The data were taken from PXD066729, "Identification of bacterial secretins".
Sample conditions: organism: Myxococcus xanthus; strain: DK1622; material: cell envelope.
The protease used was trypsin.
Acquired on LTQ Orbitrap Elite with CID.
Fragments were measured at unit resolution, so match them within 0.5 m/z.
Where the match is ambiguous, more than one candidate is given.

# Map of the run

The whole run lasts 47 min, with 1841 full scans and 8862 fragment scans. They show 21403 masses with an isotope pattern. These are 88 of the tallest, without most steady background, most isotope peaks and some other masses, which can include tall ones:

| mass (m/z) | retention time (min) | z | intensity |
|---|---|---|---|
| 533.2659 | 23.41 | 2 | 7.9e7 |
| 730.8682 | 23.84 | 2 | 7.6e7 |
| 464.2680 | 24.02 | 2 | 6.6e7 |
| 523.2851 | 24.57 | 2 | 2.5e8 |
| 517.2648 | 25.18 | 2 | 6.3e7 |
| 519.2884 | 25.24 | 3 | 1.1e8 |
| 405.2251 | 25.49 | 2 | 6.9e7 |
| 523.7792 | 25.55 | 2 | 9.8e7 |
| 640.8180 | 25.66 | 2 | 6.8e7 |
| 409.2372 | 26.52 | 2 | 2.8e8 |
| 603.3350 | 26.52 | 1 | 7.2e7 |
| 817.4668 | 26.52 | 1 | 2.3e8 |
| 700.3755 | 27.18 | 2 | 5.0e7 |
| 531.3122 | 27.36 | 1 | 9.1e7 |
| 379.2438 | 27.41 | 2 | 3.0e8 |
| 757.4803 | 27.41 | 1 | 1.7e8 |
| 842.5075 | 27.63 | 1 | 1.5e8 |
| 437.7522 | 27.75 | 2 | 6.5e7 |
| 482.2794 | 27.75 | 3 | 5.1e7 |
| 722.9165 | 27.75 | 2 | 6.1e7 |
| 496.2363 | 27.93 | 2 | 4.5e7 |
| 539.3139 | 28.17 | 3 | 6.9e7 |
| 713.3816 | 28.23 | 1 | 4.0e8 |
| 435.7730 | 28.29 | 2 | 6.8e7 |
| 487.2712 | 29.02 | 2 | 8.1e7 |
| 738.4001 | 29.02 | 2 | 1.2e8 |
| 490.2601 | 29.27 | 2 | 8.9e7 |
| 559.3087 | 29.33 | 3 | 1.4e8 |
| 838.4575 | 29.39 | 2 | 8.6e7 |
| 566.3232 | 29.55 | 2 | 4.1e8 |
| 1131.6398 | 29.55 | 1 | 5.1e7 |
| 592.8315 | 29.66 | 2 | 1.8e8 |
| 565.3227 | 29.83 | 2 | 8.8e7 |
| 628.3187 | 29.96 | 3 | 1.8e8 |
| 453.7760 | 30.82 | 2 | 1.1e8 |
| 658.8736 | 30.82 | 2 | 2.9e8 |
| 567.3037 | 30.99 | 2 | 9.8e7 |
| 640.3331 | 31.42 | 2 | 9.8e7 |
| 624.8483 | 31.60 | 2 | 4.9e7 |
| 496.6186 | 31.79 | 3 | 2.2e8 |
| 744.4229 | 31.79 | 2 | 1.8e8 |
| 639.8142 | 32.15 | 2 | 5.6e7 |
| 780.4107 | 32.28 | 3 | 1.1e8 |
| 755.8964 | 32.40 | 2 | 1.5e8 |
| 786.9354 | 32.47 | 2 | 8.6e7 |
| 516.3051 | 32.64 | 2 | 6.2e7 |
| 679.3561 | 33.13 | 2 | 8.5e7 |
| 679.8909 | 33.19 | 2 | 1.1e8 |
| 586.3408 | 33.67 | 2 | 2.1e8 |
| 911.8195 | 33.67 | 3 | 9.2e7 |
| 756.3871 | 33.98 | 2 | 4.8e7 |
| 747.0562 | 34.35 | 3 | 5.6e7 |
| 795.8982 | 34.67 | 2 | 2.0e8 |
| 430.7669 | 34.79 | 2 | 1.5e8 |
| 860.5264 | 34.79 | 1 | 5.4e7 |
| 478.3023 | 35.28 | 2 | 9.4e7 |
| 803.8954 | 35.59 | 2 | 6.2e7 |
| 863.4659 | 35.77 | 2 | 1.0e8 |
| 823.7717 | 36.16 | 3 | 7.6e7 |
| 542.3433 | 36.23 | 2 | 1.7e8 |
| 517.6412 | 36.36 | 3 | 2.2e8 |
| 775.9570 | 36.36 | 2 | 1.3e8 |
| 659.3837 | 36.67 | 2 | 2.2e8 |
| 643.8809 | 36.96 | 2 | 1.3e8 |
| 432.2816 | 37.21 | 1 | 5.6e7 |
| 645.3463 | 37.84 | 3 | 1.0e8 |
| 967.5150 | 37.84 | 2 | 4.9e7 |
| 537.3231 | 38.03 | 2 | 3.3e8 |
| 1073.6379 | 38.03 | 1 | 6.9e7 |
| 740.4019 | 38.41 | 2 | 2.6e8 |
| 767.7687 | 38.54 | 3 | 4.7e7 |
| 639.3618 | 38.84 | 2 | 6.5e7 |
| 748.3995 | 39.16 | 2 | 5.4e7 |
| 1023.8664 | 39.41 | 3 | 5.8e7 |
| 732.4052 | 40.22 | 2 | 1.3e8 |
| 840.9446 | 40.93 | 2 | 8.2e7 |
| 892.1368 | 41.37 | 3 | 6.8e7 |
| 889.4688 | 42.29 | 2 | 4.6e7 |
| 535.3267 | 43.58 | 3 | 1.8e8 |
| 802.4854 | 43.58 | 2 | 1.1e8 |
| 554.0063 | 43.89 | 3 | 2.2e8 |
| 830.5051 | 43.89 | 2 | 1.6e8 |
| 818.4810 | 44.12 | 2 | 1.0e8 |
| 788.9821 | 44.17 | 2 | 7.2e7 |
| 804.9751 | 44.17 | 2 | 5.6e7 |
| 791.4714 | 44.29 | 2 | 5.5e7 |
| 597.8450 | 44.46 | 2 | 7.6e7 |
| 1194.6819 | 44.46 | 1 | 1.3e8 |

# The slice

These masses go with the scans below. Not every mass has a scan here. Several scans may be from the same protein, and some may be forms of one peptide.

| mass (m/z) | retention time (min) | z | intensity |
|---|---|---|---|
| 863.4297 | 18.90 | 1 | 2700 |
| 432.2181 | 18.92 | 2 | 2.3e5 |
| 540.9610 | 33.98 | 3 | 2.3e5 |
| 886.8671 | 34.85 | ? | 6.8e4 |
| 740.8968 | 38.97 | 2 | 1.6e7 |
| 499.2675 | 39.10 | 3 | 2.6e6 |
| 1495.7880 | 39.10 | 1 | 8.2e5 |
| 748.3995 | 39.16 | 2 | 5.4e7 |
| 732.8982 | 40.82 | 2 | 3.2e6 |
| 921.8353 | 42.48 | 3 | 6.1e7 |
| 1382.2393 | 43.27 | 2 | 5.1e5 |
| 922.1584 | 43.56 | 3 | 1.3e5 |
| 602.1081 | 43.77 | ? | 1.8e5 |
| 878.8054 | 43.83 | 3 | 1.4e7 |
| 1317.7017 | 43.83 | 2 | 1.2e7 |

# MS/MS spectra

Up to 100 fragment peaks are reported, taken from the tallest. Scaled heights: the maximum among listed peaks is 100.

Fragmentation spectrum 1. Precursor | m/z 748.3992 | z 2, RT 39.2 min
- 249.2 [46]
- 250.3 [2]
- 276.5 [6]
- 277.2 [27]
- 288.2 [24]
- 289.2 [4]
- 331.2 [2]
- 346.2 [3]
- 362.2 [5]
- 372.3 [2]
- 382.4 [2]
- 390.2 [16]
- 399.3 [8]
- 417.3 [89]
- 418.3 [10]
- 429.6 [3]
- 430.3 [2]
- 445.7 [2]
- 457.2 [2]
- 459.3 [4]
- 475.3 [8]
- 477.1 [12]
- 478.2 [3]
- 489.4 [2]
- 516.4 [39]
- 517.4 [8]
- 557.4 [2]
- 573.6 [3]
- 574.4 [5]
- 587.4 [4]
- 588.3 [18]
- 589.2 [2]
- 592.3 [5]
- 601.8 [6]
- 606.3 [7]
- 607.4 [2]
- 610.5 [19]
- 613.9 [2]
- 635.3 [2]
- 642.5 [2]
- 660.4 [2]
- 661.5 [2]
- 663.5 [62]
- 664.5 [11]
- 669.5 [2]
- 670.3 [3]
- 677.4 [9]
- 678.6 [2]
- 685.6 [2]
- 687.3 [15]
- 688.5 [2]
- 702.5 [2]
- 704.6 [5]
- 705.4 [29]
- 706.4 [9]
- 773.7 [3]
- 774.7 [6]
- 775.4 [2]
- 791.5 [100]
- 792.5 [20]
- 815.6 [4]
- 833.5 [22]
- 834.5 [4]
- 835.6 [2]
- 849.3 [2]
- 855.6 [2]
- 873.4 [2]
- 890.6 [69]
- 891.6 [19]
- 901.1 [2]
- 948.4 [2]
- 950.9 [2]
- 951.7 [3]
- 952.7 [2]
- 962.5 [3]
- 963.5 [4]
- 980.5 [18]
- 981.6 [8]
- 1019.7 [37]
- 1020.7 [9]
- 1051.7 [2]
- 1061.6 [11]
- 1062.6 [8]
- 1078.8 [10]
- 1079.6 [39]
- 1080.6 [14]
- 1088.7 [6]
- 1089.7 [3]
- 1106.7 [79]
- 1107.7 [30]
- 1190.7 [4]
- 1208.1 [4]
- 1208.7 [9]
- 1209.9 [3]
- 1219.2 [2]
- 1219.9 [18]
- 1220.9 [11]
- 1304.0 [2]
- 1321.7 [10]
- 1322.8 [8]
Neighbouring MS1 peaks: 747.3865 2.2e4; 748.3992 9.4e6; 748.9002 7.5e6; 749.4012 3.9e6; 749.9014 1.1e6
Identified fragments: 288.2 y2 | 417.3 y3 | 516.4 y4 | 663.5 y5 | 791.5 y6 | 890.6 y7 | 1019.7 y8 | 1106.7 y9 | 1219.9 y10 | 610.5 y10++ | 277.2 b2 | 390.2 b3 | 606.3 b5 | 705.4 b6 | 833.5 b7 | 980.5 b8 | 1079.6 b9 | 1208.7 b10 | 1321.7 b11 | 399.3 y3-H2O | 1088.7 y9-H2O | 459.3 b4-H2O | 588.3 b5-H2O | 687.3 b6-H2O | 815.6 b7-H2O | 962.5 b8-H2O | 963.5 b8-NH3 | 1061.6 b9-H2O | 1190.7 b10-H2O | 249.2 a2 | 677.4 a6 | 418.3 y3 M+1 | 517.4 y4 M+1 | 589.2 b5-H2O M+1 | 607.4 b5 M+1 | 664.5 y5 M+1 | 688.5 b6-H2O M+1 | 706.4 b6 M+1 | 792.5 y6 M+1 | 834.5 b7 M+1 | 891.6 y7 M+1 | 981.6 b8 M+1 | 1020.7 y8 M+1 | 1062.6 b9-H2O M+1 | 1080.6 b9 M+1 | 1089.7 y9-H2O M+1 | 1107.7 y9 M+1 | 1209.9 b10 M+1 | 1220.9 y10 M+1 | 1322.8 b11 M+1
Possible identities:
  M(diox)ILSEVQFVEIR: strong, 85%
Protein: Protein transporter, outer bacterial membrane secretin (Secretin) family (MXAN_3106, Q1D7R4, Myxococcus xanthus)

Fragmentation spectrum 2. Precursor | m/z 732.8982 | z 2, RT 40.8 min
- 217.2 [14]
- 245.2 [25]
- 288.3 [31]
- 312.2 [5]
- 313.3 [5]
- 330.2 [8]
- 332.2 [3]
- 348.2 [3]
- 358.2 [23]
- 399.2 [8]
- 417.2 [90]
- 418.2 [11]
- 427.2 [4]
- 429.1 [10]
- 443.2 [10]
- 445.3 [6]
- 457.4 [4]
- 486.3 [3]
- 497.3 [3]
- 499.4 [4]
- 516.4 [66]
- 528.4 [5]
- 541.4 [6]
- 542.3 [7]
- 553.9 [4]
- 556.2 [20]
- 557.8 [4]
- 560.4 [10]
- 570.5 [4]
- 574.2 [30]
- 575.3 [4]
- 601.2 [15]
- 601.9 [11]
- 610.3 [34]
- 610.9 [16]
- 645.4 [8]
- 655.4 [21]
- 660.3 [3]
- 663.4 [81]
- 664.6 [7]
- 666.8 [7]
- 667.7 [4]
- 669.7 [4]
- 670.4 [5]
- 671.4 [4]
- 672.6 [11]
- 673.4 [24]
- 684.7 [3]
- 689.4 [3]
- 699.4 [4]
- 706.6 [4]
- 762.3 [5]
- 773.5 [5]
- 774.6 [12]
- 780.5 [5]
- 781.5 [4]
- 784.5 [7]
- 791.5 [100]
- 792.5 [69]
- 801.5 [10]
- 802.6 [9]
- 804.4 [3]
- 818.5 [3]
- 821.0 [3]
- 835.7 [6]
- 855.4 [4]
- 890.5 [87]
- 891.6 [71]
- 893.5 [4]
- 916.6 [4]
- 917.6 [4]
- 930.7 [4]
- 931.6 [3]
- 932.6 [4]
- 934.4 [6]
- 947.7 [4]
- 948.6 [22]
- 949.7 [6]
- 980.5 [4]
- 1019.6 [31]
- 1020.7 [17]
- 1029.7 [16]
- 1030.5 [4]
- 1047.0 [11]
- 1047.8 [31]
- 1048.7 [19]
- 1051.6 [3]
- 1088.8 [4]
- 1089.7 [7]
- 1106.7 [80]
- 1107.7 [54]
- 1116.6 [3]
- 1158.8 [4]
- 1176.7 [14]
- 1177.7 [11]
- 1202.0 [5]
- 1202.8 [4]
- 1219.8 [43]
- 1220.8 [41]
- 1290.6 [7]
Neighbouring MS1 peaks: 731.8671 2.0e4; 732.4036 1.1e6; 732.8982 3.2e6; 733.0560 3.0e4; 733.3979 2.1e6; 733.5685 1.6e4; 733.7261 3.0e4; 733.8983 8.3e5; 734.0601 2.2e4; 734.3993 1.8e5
Identified fragments: 288.3 y2 | 417.2 y3 | 516.4 y4 | 663.4 y5 | 791.5 y6 | 890.5 y7 | 1019.6 y8 | 1106.7 y9 | 553.9 y9++ | 1219.8 y10 | 610.3 y10++ | 245.2 b2 | 358.2 b3 | 445.3 b4 | 574.2 b5 | 673.4 b6 | 801.5 b7 | 948.6 b8 | 1176.7 b10 | 399.2 y3-H2O | 499.4 y4-NH3 | 427.2 b4-H2O | 556.2 b5-H2O | 655.4 b6-H2O | 1029.7 b9-H2O | 217.2 a2 | 330.2 a3 | 418.2 y3 M+1 | 575.3 b5 M+1 | 664.6 y5 M+1 | 949.7 b8 M+1 | 1020.7 y8 M+1 | 1030.5 b9-H2O M+1 | 1107.7 y9 M+1 | 1177.7 b10 M+1 | 1220.8 y10 M+1
Possible identities:
  MILSEVQFVEIR selected as M+1: strong, 90%
Protein: Protein transporter, outer bacterial membrane secretin (Secretin) family (MXAN_3106, Q1D7R4, Myxococcus xanthus)

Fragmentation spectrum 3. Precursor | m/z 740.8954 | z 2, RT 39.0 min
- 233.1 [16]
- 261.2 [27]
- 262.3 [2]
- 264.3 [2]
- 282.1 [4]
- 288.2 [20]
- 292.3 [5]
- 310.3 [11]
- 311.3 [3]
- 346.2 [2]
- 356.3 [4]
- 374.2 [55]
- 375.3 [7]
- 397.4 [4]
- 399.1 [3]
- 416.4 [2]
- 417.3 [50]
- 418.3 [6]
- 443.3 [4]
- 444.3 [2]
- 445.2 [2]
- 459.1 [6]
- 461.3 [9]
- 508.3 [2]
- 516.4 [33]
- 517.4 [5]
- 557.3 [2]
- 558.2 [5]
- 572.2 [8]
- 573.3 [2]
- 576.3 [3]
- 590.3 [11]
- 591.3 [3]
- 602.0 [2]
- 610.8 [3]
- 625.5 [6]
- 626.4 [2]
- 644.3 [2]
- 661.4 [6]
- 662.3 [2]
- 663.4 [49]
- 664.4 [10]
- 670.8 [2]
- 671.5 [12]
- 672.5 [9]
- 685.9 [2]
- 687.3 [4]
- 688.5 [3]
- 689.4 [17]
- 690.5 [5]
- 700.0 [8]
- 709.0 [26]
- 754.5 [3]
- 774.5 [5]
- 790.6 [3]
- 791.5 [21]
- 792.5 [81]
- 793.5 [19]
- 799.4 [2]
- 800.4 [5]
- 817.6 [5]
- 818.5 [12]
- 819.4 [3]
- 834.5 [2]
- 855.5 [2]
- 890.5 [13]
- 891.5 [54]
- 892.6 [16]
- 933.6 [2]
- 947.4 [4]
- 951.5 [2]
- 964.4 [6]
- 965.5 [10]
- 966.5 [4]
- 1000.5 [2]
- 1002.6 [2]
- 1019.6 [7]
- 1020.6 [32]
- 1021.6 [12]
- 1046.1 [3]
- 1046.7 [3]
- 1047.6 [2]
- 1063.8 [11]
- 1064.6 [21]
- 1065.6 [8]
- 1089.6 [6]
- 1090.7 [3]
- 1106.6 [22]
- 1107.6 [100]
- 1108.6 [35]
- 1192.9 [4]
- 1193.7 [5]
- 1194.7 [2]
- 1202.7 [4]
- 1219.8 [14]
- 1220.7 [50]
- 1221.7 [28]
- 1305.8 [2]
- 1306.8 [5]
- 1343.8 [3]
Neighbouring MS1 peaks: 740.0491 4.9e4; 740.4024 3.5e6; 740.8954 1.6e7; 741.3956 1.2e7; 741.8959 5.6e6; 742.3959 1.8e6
Against scan 1, the neutral mass is about 15.01 Da lighter. Shared peaks include that scan's y2, y3, y4 and y5. Moved by the same mass: scan 1's b7 to 818.5, b8 to 965.5, b9 to 1064.6, b10 to 1193.7, b11 to 1306.8.
Identified fragments: 288.2 y2 | 417.3 y3 | 516.4 y4 | 663.4 y5 | 792.5 y6 | 891.5 y7 | 1020.6 y8 | 1107.6 y9 | 1220.7 y10 | 261.2 b2 | 374.2 b3 | 461.3 b4 | 590.3 b5 | 689.4 b6 | 818.5 b7 | 965.5 b8 | 1064.6 b9 | 1193.7 b10 | 1306.8 b11 | 774.5 y6-H2O | 1002.6 y8-H2O | 1089.6 y9-H2O | 1202.7 y10-H2O | 356.3 b3-H2O | 443.3 b4-H2O | 572.2 b5-H2O | 671.5 b6-H2O | 800.4 b7-H2O | 233.1 a2 | 661.4 a6 | 375.3 b3 M+1 | 418.3 y3 M+1 | 517.4 y4 M+1 | 591.3 b5 M+1 | 664.4 y5 M+1 | 690.5 b6 M+1 | 793.5 y6 M+1 | 819.4 b7 M+1 | 892.6 y7 M+1 | 966.5 b8 M+1 | 1021.6 y8 M+1 | 1065.6 b9 M+1 | 1090.7 y9-H2O M+1 | 1108.6 y9 M+1 | 1194.7 b10 M+1 | 1221.7 y10 M+1
Possible identities:
  M(ox)ILSEVQ(deam)FVEIR: very strong, 98%
Protein: Protein transporter, outer bacterial membrane secretin (Secretin) family (MXAN_3106, Q1D7R4, Myxococcus xanthus)

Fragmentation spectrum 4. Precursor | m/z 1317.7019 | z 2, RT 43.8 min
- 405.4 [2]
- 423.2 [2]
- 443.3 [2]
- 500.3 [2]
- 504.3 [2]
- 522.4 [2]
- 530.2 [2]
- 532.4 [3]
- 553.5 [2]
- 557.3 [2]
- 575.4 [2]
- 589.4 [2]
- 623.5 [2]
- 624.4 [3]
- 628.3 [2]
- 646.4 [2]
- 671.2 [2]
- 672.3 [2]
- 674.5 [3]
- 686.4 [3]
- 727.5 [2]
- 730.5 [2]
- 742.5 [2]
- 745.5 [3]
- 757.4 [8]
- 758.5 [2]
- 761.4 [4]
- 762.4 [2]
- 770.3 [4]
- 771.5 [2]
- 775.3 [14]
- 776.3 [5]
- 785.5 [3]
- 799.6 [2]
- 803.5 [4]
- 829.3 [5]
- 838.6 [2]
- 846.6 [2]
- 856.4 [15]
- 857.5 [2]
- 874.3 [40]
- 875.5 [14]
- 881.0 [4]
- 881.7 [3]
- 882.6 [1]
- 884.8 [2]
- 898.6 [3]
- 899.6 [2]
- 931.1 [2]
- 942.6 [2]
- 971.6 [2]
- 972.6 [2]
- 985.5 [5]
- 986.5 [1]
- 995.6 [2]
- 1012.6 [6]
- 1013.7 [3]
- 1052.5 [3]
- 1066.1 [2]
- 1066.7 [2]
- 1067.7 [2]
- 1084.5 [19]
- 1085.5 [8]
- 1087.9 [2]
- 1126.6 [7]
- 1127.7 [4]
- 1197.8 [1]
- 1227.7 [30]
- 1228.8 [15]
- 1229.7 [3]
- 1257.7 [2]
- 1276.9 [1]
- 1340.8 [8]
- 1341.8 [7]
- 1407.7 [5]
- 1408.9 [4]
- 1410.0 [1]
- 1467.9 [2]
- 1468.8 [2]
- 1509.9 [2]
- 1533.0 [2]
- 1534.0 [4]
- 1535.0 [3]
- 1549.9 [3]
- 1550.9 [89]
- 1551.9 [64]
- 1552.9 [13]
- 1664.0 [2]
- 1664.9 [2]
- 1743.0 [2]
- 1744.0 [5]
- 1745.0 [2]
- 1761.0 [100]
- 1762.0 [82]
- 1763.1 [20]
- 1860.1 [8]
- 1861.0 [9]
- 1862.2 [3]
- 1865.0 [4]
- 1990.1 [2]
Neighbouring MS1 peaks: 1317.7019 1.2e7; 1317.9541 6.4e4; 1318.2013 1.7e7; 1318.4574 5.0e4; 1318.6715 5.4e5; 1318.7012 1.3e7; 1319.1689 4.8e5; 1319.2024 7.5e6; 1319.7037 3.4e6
Identified fragments: 423.2 y3 | 522.4 y4 | 623.5 y5 | 770.3 y6 | 898.6 y7 | 1012.6 y8 | 1126.6 y9 | 1227.7 y10 | 1340.8 y11 | 727.5 y12++ | 1550.9 y13 | 1664.0 y14 | 1761.0 y15 | 881.0 y15++ | 1860.1 y16 | 532.4 b5 | 589.4 b6 | 646.4 b7 | 775.3 b8 | 874.3 b9 | 971.6 b10 | 1084.5 b11 | 1407.7 b14 | 1865.0 b18 | 405.4 y3-H2O | 1743.0 y15-H2O | 1744.0 y15-NH3 | 628.3 b7-H2O | 757.4 b8-H2O | 856.4 b9-H2O | 846.6 a9 | 758.5 b8-H2O M+1 | 771.5 y6 M+1 | 776.3 b8 M+1 | 857.5 b9-H2O M+1 | 875.5 b9 M+1 | 899.6 y7 M+1 | 1013.7 y8 M+1 | 1085.5 b11 M+1 | 1127.7 y9 M+1 | 1228.8 y10 M+1 | 1341.8 y11 M+1 | 1408.9 b14 M+1 | 1551.9 y13 M+1 | 1664.9 y14 M+1 | 1745.0 y15-NH3 M+1 | 1762.0 y15 M+1 | 1861.0 y16 M+1
Possible identities:
  AEFLAGGEVPIPLITNNQFTVEFK: very strong, 99%
Protein: Protein transporter, outer bacterial membrane secretin (Secretin) family (MXAN_3106, Q1D7R4, Myxococcus xanthus)

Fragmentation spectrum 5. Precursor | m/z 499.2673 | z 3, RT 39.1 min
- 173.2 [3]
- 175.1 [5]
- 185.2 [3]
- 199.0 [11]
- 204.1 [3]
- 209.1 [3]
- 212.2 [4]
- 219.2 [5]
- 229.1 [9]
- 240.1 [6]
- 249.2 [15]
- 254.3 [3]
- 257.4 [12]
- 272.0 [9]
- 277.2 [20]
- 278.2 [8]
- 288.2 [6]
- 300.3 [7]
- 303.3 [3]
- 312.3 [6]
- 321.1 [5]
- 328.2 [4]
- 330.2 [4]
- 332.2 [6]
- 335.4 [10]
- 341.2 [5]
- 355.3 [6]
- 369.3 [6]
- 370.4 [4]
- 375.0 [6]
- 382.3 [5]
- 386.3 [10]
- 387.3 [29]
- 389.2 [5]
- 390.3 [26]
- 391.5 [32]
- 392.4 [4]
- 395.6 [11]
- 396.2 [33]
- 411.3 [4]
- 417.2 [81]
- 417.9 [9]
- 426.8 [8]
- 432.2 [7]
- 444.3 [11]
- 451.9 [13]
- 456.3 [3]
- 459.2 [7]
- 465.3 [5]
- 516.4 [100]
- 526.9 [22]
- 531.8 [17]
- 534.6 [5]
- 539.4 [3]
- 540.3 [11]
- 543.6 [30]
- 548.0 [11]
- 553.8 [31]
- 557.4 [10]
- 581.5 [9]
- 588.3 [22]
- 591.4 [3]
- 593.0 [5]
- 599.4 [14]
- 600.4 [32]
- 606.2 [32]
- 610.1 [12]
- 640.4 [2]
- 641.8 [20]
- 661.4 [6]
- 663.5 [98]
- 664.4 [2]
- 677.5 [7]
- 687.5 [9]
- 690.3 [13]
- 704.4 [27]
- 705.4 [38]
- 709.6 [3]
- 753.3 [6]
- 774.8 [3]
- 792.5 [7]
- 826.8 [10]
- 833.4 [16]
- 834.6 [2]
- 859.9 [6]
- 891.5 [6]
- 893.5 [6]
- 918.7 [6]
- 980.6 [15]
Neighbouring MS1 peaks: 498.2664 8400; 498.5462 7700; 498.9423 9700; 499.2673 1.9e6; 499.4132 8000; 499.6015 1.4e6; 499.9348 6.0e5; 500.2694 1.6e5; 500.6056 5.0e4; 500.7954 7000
The same neutral mass as scan 1, at another charge and at about the same time. Shared peaks include scan 1's b2, b3, b6, b7, b8, y2, y4 and y5.
Identified fragments: 175.1 y1 | 288.2 y2 | 516.4 y4 | 663.5 y5 | 396.2 y6++ | 553.8 y9++ | 277.2 b2 | 390.3 b3 | 705.4 b6 | 833.4 b7 | 980.6 b8 | 540.3 b9++ | 661.4 b11++ | 387.3 y6-H2O++ | 588.3 b5-H2O | 249.2 a2 | 417.2 y3 or b7++ | 664.4 y5 M+1 | 834.6 b7 M+1
Possible identities:
  M(diox)ILSEVQFVEIR: strong, 85%
Protein: Protein transporter, outer bacterial membrane secretin (Secretin) family (MXAN_3106, Q1D7R4, Myxococcus xanthus)

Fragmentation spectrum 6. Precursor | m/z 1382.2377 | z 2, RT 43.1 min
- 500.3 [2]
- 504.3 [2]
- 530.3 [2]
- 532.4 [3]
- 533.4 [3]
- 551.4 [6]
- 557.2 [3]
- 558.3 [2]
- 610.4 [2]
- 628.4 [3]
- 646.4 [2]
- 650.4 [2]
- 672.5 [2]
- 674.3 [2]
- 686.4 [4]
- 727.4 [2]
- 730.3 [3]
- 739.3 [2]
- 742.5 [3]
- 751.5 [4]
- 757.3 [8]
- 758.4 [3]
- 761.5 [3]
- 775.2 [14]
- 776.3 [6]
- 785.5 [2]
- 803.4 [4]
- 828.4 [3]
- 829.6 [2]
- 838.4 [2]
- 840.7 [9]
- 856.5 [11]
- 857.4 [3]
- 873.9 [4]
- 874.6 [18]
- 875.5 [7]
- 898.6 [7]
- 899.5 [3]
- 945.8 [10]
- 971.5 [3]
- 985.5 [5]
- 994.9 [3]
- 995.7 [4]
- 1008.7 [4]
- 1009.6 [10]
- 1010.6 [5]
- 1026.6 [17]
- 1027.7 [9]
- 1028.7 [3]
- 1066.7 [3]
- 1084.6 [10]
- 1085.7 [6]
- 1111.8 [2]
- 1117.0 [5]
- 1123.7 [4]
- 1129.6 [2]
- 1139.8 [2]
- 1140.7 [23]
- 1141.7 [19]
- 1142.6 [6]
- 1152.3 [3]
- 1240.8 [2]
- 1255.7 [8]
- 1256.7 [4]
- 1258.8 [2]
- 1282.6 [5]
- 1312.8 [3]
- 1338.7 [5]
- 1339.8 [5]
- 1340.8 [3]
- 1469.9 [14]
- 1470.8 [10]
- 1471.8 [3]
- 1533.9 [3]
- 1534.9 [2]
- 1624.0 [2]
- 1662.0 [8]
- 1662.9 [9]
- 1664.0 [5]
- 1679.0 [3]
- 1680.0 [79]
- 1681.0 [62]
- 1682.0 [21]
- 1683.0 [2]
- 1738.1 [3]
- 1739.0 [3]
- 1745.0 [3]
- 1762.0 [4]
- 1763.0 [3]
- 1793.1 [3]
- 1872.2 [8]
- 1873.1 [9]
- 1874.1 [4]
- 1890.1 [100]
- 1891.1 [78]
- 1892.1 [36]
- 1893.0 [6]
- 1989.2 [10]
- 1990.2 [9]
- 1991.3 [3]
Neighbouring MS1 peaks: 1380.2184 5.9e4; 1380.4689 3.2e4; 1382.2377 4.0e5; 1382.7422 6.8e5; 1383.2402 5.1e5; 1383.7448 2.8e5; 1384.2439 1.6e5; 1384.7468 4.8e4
Against scan 4, this peptide measures about 129.07 Da heavier. Recurring here: scan 4's b5, b7, b9, b10 and b11. Moved by the same mass: that scan's y9 to 1255.7 (y10 here), y11 to 1469.9 (y12 here), y13 to 1680.0 (y14 here), y14 to 1793.1 (y15 here), y15 to 1890.1 (y16 here).
Identified fragments: 551.4 y4 | 650.4 y5 | 751.5 y6 | 898.6 y7 | 1026.6 y8 | 1140.7 y9 | 1255.7 y10 | 1469.9 y12 | 1680.0 y14 | 840.7 y14++ | 1793.1 y15 | 1890.1 y16 | 945.8 y16++ | 1989.2 y17 | 1152.3 y21++ | 532.4 b5 | 646.4 b7 | 874.6 b9 | 971.5 b10 | 1084.6 b11 | 1624.0 b16 | 1738.1 b17 | 1008.7 y8-H2O | 1009.6 y8-NH3 | 1123.7 y9-NH3 | 1662.0 y14-H2O | 1662.9 y14-NH3 | 1872.2 y16-H2O | 628.4 b7-H2O | 856.5 b9-H2O | 1066.7 b11-H2O | 504.3 a5 | 875.5 b9 M+1 | 899.5 y7 M+1 | 1010.6 y8-NH3 M+1 | 1027.7 y8 M+1 | 1085.7 b11 M+1 | 1141.7 y9 M+1 | 1256.7 y10 M+1 | 1470.8 y12 M+1 | 1664.0 y14-NH3 M+1 | 1681.0 y14 M+1 | 1739.0 b17 M+1 | 1891.1 y16 M+1 | 1990.2 y17 M+1
Possible identities:
  AEFLAGGEVPIPLITN(deam)NQFTVEFKK: weak, 50%
  AEFLAGGEVPIPLITNN(deam)QFTVEFKK: weak, 45%
The site of the modification is ambiguous.
Protein: Protein transporter, outer bacterial membrane secretin (Secretin) family (MXAN_3106, Q1D7R4, Myxococcus xanthus)

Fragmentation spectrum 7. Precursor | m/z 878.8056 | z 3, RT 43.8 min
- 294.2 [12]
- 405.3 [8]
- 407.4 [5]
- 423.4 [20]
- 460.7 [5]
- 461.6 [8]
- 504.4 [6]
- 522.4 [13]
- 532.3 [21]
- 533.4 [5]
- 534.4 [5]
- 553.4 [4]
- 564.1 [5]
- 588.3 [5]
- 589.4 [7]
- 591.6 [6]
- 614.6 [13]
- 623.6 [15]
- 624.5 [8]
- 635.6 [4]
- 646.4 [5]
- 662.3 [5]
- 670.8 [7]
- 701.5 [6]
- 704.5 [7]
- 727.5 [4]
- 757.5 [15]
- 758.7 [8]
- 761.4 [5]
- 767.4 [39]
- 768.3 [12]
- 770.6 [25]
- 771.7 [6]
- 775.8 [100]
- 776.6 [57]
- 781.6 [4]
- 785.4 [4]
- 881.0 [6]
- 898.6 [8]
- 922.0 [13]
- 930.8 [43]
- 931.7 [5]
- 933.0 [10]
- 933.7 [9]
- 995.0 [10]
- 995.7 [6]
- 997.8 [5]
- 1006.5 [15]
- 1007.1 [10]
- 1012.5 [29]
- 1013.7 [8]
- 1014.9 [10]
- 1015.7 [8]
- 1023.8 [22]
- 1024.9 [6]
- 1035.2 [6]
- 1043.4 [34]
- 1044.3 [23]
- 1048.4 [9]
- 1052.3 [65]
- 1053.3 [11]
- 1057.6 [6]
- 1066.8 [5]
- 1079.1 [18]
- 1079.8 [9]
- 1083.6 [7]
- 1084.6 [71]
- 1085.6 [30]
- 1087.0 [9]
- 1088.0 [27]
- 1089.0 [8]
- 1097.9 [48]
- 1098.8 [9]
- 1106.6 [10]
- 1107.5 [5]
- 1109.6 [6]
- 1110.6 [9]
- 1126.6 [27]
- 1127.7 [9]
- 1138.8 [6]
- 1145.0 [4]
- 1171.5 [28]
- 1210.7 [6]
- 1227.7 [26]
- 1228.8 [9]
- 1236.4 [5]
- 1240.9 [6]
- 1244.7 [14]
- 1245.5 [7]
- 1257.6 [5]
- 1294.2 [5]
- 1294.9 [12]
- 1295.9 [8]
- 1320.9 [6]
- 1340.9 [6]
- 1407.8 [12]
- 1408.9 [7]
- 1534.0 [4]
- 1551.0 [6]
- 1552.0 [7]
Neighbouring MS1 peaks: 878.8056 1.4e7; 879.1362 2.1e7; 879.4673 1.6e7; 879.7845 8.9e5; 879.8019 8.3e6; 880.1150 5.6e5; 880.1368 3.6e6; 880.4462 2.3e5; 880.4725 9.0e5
Same neutral mass as scan 4, at another charge and at about the same time. Recurring here: that scan's y7, y8, y9, y10, y11, y12++, y13 and y15++.
Identified fragments: 294.2 y2 | 423.4 y3 | 522.4 y4 | 623.6 y5 | 770.6 y6 | 898.6 y7 | 1012.5 y8 | 1126.6 y9 | 1227.7 y10 | 614.6 y10++ | 1340.9 y11 | 727.5 y12++ | 1551.0 y13 | 775.8 y13++ | 881.0 y15++ | 930.8 y16++ | 995.0 y17++ | 1023.8 y18++ | 1052.3 y19++ | 1088.0 y20++ | 461.6 b4 | 532.3 b5 | 589.4 b6 | 646.4 b7 | 1084.6 b11 | 591.6 b12++ | 1294.9 b13 | 1407.8 b14 | 704.5 b14++ | 933.0 b18++ | 1006.5 b19++ | 1106.6 b21++ | 1171.5 b22++ | 1244.7 b23++ | 405.3 y3-H2O | 1210.7 y10-NH3 | 1043.4 y19-H2O++ | 757.5 b8-H2O | 1066.8 b11-H2O | 1048.4 b20-H2O++ | 1097.9 b21-H2O++ | 533.4 b5 M+1 | 624.5 y5 M+1 | 771.7 y6 M+1 | 1013.7 y8 M+1 | 1085.6 b11 M+1 | 1127.7 y9 M+1 | 1228.8 y10 M+1 | 1295.9 b13 M+1 | 1408.9 b14 M+1 | 1552.0 y13 M+1
Possible identities:
  AEFLAGGEVPIPLITNNQFTVEFK: very strong, 99%
Protein: Protein transporter, outer bacterial membrane secretin (Secretin) family (MXAN_3106, Q1D7R4, Myxococcus xanthus)

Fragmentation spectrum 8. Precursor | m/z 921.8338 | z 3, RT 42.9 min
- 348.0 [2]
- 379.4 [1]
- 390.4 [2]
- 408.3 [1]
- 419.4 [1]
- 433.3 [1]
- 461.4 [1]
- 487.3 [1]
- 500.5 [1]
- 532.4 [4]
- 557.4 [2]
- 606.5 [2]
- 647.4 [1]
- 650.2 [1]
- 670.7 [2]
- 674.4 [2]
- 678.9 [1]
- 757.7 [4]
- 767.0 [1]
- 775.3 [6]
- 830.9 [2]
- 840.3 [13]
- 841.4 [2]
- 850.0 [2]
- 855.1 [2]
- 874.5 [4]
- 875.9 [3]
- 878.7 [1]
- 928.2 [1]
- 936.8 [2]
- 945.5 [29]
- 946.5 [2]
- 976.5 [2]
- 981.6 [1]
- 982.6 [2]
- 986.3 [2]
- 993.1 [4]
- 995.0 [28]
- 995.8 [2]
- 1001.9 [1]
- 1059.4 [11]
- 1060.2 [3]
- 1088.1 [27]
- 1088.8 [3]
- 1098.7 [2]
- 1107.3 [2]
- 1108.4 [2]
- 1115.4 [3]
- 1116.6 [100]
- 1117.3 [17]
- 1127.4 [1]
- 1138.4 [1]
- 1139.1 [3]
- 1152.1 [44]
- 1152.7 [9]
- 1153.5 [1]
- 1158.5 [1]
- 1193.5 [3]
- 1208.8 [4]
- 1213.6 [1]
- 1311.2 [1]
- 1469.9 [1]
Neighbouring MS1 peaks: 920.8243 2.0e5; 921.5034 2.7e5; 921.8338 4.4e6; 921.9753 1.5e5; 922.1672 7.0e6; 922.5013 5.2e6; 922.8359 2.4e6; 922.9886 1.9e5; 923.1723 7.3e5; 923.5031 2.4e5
Identified fragments: 840.3 y14++ | 945.5 y16++ | 995.0 y17++ | 1059.4 y18++ | 1088.1 y19++ | 1116.6 y20++ | 1152.1 y21++ | 1208.8 y22++ | 348.0 b3 | 532.4 b5 | 775.3 b8 | 874.5 b9
Possible identities:
  AEFLAGGEVPIPLITNNQ(deam)FTVEFKK: very weak, 30%
  AEFLAGGEVPIPLITNN(deam)QFTVEFKK: very weak, 30%
  AEFLAGGEVPIPLITN(deam)NQFTVEFKK: very weak, 25%
The site of the modification is ambiguous.
Protein: Protein transporter, outer bacterial membrane secretin (Secretin) family (MXAN_3106, Q1D7R4, Myxococcus xanthus)

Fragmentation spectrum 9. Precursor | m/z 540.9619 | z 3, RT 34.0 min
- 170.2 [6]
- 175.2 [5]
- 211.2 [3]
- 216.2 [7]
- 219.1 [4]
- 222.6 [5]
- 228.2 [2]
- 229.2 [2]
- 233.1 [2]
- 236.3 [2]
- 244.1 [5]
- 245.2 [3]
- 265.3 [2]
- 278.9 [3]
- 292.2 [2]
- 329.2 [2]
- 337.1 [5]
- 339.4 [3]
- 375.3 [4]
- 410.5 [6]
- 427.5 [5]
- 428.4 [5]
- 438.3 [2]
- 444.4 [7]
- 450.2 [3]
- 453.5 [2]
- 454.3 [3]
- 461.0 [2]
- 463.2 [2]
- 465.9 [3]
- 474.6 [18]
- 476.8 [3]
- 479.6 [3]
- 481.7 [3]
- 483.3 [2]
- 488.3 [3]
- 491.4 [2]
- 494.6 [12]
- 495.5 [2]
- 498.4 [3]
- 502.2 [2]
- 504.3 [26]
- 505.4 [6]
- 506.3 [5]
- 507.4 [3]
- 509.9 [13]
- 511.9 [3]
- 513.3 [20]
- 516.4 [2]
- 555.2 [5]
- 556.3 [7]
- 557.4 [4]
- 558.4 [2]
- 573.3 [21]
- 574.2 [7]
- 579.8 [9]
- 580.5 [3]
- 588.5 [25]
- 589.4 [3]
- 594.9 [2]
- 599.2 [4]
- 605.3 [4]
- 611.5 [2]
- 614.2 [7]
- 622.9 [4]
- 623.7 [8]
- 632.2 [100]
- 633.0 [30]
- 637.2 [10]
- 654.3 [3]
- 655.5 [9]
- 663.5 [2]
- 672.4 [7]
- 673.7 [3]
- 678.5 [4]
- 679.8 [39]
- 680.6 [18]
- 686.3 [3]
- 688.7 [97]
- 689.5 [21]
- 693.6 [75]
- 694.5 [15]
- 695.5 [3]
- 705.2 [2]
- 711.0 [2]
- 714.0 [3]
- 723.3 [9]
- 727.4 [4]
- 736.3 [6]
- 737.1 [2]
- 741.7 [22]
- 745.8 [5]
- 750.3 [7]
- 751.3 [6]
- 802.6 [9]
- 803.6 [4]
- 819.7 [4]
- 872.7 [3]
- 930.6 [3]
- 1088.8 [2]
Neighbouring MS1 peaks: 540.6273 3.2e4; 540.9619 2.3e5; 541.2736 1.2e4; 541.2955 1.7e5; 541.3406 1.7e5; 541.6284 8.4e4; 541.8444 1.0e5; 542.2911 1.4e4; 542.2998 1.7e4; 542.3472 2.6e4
Identified fragments: 175.2 y1 | 444.4 y3 | 573.3 y4 | 819.7 y6 | 632.2 y10++ | 688.7 y11++ | 623.7 y10-H2O++ | 637.2 b11-H2O++ | 655.5 y5-NH3 or b6-H2O | 802.6 b7 or y6-NH3 | 574.2 y4 M+1
Possible identities:
  MILSEVQ(deam)FVEIRR: strong, 85%
Protein: Protein transporter, outer bacterial membrane secretin (Secretin) family (MXAN_3106, Q1D7R4, Myxococcus xanthus)

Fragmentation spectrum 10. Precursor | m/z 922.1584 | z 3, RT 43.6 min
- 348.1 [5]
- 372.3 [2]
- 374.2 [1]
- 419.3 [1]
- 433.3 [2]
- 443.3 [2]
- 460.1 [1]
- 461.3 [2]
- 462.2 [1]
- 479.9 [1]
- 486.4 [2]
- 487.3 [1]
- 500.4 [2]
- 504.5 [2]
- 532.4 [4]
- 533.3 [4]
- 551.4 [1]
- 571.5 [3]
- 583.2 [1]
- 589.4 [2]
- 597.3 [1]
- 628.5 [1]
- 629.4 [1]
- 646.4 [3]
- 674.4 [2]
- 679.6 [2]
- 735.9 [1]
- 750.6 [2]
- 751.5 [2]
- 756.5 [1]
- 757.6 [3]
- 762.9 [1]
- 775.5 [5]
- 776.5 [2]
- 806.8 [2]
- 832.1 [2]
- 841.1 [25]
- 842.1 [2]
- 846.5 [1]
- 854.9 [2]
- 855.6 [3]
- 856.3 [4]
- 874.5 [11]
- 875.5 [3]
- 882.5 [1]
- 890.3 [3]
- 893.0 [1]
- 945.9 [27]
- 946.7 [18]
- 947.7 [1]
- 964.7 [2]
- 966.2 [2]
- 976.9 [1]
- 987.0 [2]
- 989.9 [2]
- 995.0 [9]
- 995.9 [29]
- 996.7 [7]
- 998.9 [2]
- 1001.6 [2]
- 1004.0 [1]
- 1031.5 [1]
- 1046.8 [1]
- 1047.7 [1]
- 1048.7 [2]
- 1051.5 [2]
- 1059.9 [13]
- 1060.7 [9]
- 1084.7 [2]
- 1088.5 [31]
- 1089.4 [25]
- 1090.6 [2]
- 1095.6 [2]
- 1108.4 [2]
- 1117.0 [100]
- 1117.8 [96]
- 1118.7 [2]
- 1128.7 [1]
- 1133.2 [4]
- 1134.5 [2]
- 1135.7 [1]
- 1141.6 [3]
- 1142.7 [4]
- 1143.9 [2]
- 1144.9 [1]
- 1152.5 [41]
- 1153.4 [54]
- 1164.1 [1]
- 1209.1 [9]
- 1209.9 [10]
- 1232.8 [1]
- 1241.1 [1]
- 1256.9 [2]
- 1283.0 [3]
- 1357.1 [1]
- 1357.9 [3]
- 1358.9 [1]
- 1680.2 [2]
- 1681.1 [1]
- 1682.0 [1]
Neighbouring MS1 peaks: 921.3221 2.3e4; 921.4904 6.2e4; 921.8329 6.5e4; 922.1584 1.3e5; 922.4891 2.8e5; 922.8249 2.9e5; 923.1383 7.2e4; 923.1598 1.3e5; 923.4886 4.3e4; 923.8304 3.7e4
Identified fragments: 1141.6 y9 | 841.1 y14++ | 945.9 y16++ | 995.9 y17++ | 1059.9 y18++ | 1088.5 y19++ | 1117.0 y20++ | 1152.5 y21++ | 1209.1 y22++ | 1283.0 y23++ | 855.6 y23+++ | 348.1 b3 | 461.3 b4 | 532.4 b5 | 589.4 b6 | 646.4 b7 | 775.5 b8 | 874.5 b9 | 832.1 y14-H2O++ | 776.5 b8 M+1 | 875.5 b9 M+1
Possible identities:
  AEFLAGGEVPIPLITN(deam)NQ(deam)FTVEFKK: weak, 45%
  AEFLAGGEVPIPLITN(deam)N(deam)QFTVEFKK: very weak, 35%
  AEFLAGGEVPIPLITNN(deam)Q(deam)FTVEFKK: very weak, 15%
The site of the modification is ambiguous.
Protein: Protein transporter, outer bacterial membrane secretin (Secretin) family (MXAN_3106, Q1D7R4, Myxococcus xanthus)

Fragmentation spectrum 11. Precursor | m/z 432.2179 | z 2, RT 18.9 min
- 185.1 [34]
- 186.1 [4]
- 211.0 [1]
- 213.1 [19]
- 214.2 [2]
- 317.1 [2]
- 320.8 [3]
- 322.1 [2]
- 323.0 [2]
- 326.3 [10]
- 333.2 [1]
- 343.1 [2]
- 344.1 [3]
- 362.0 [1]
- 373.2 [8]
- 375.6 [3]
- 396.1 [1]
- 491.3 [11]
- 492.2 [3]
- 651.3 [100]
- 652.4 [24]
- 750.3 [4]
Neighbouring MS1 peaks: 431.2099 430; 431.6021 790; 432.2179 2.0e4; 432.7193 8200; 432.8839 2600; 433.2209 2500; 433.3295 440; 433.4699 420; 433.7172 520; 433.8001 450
Identified fragments: 333.2 y3 | 491.3 y5 | 651.3 y6 | 326.3 y6++ | 750.3 y7 | 375.6 y7++ | 213.1 b2 | 373.2 b3 | 185.1 a2 | 492.2 y5 M+1 | 652.4 y6 M+1
Possible identities:
  LVC(cam)ASGEK: very strong, 99%
Protein: Protein transporter, outer bacterial membrane secretin (Secretin) family (MXAN_3106, Q1D7R4, Myxococcus xanthus)

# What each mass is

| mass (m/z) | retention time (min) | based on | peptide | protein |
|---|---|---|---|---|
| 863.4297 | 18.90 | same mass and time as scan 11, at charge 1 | LVC(cam)ASGEK | Protein transporter, outer bacterial membrane secretin (Secretin) family (Q1D7R4) |
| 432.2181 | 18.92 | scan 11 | LVC(cam)ASGEK | Protein transporter, outer bacterial membrane secretin (Secretin) family (Q1D7R4) |
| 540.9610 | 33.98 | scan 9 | MILSEVQ(deam)FVEIRR | Protein transporter, outer bacterial membrane secretin (Secretin) family (Q1D7R4) |
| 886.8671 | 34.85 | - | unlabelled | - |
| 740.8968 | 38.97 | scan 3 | M(ox)ILSEVQ(deam)FVEIR | Protein transporter, outer bacterial membrane secretin (Secretin) family (Q1D7R4) |
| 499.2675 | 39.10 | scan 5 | M(diox)ILSEVQFVEIR | Protein transporter, outer bacterial membrane secretin (Secretin) family (Q1D7R4) |
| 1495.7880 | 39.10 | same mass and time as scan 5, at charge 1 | M(diox)ILSEVQFVEIR | Protein transporter, outer bacterial membrane secretin (Secretin) family (Q1D7R4) |
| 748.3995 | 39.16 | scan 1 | M(diox)ILSEVQFVEIR | Protein transporter, outer bacterial membrane secretin (Secretin) family (Q1D7R4) |
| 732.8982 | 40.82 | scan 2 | MILSEVQFVEIR selected as M+1 | Protein transporter, outer bacterial membrane secretin (Secretin) family (Q1D7R4) |
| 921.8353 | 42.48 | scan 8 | AEFLAGGEVPIPLITNNQ(deam)FTVEFKK (site uncertain) | Protein transporter, outer bacterial membrane secretin (Secretin) family (Q1D7R4) |
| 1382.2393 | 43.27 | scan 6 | AEFLAGGEVPIPLITN(deam)NQFTVEFKK (site uncertain) | Protein transporter, outer bacterial membrane secretin (Secretin) family (Q1D7R4) |
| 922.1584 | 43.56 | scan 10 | AEFLAGGEVPIPLITN(deam)NQ(deam)FTVEFKK (site uncertain) | Protein transporter, outer bacterial membrane secretin (Secretin) family (Q1D7R4) |
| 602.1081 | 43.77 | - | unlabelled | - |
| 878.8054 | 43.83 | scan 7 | AEFLAGGEVPIPLITNNQFTVEFK | Protein transporter, outer bacterial membrane secretin (Secretin) family (Q1D7R4) |
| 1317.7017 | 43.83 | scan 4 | AEFLAGGEVPIPLITNNQFTVEFK | Protein transporter, outer bacterial membrane secretin (Secretin) family (Q1D7R4) |

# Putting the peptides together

- Scans 1, 2, 3, 4, 5, 6, 7, 8, 9, 10 and 11: 5 peptides of Protein transporter, outer bacterial membrane secretin (Secretin) family (MXAN_3106, Q1D7R4, Myxococcus xanthus). These scans cover residues 227-239 and 306-338 of its 482 residues.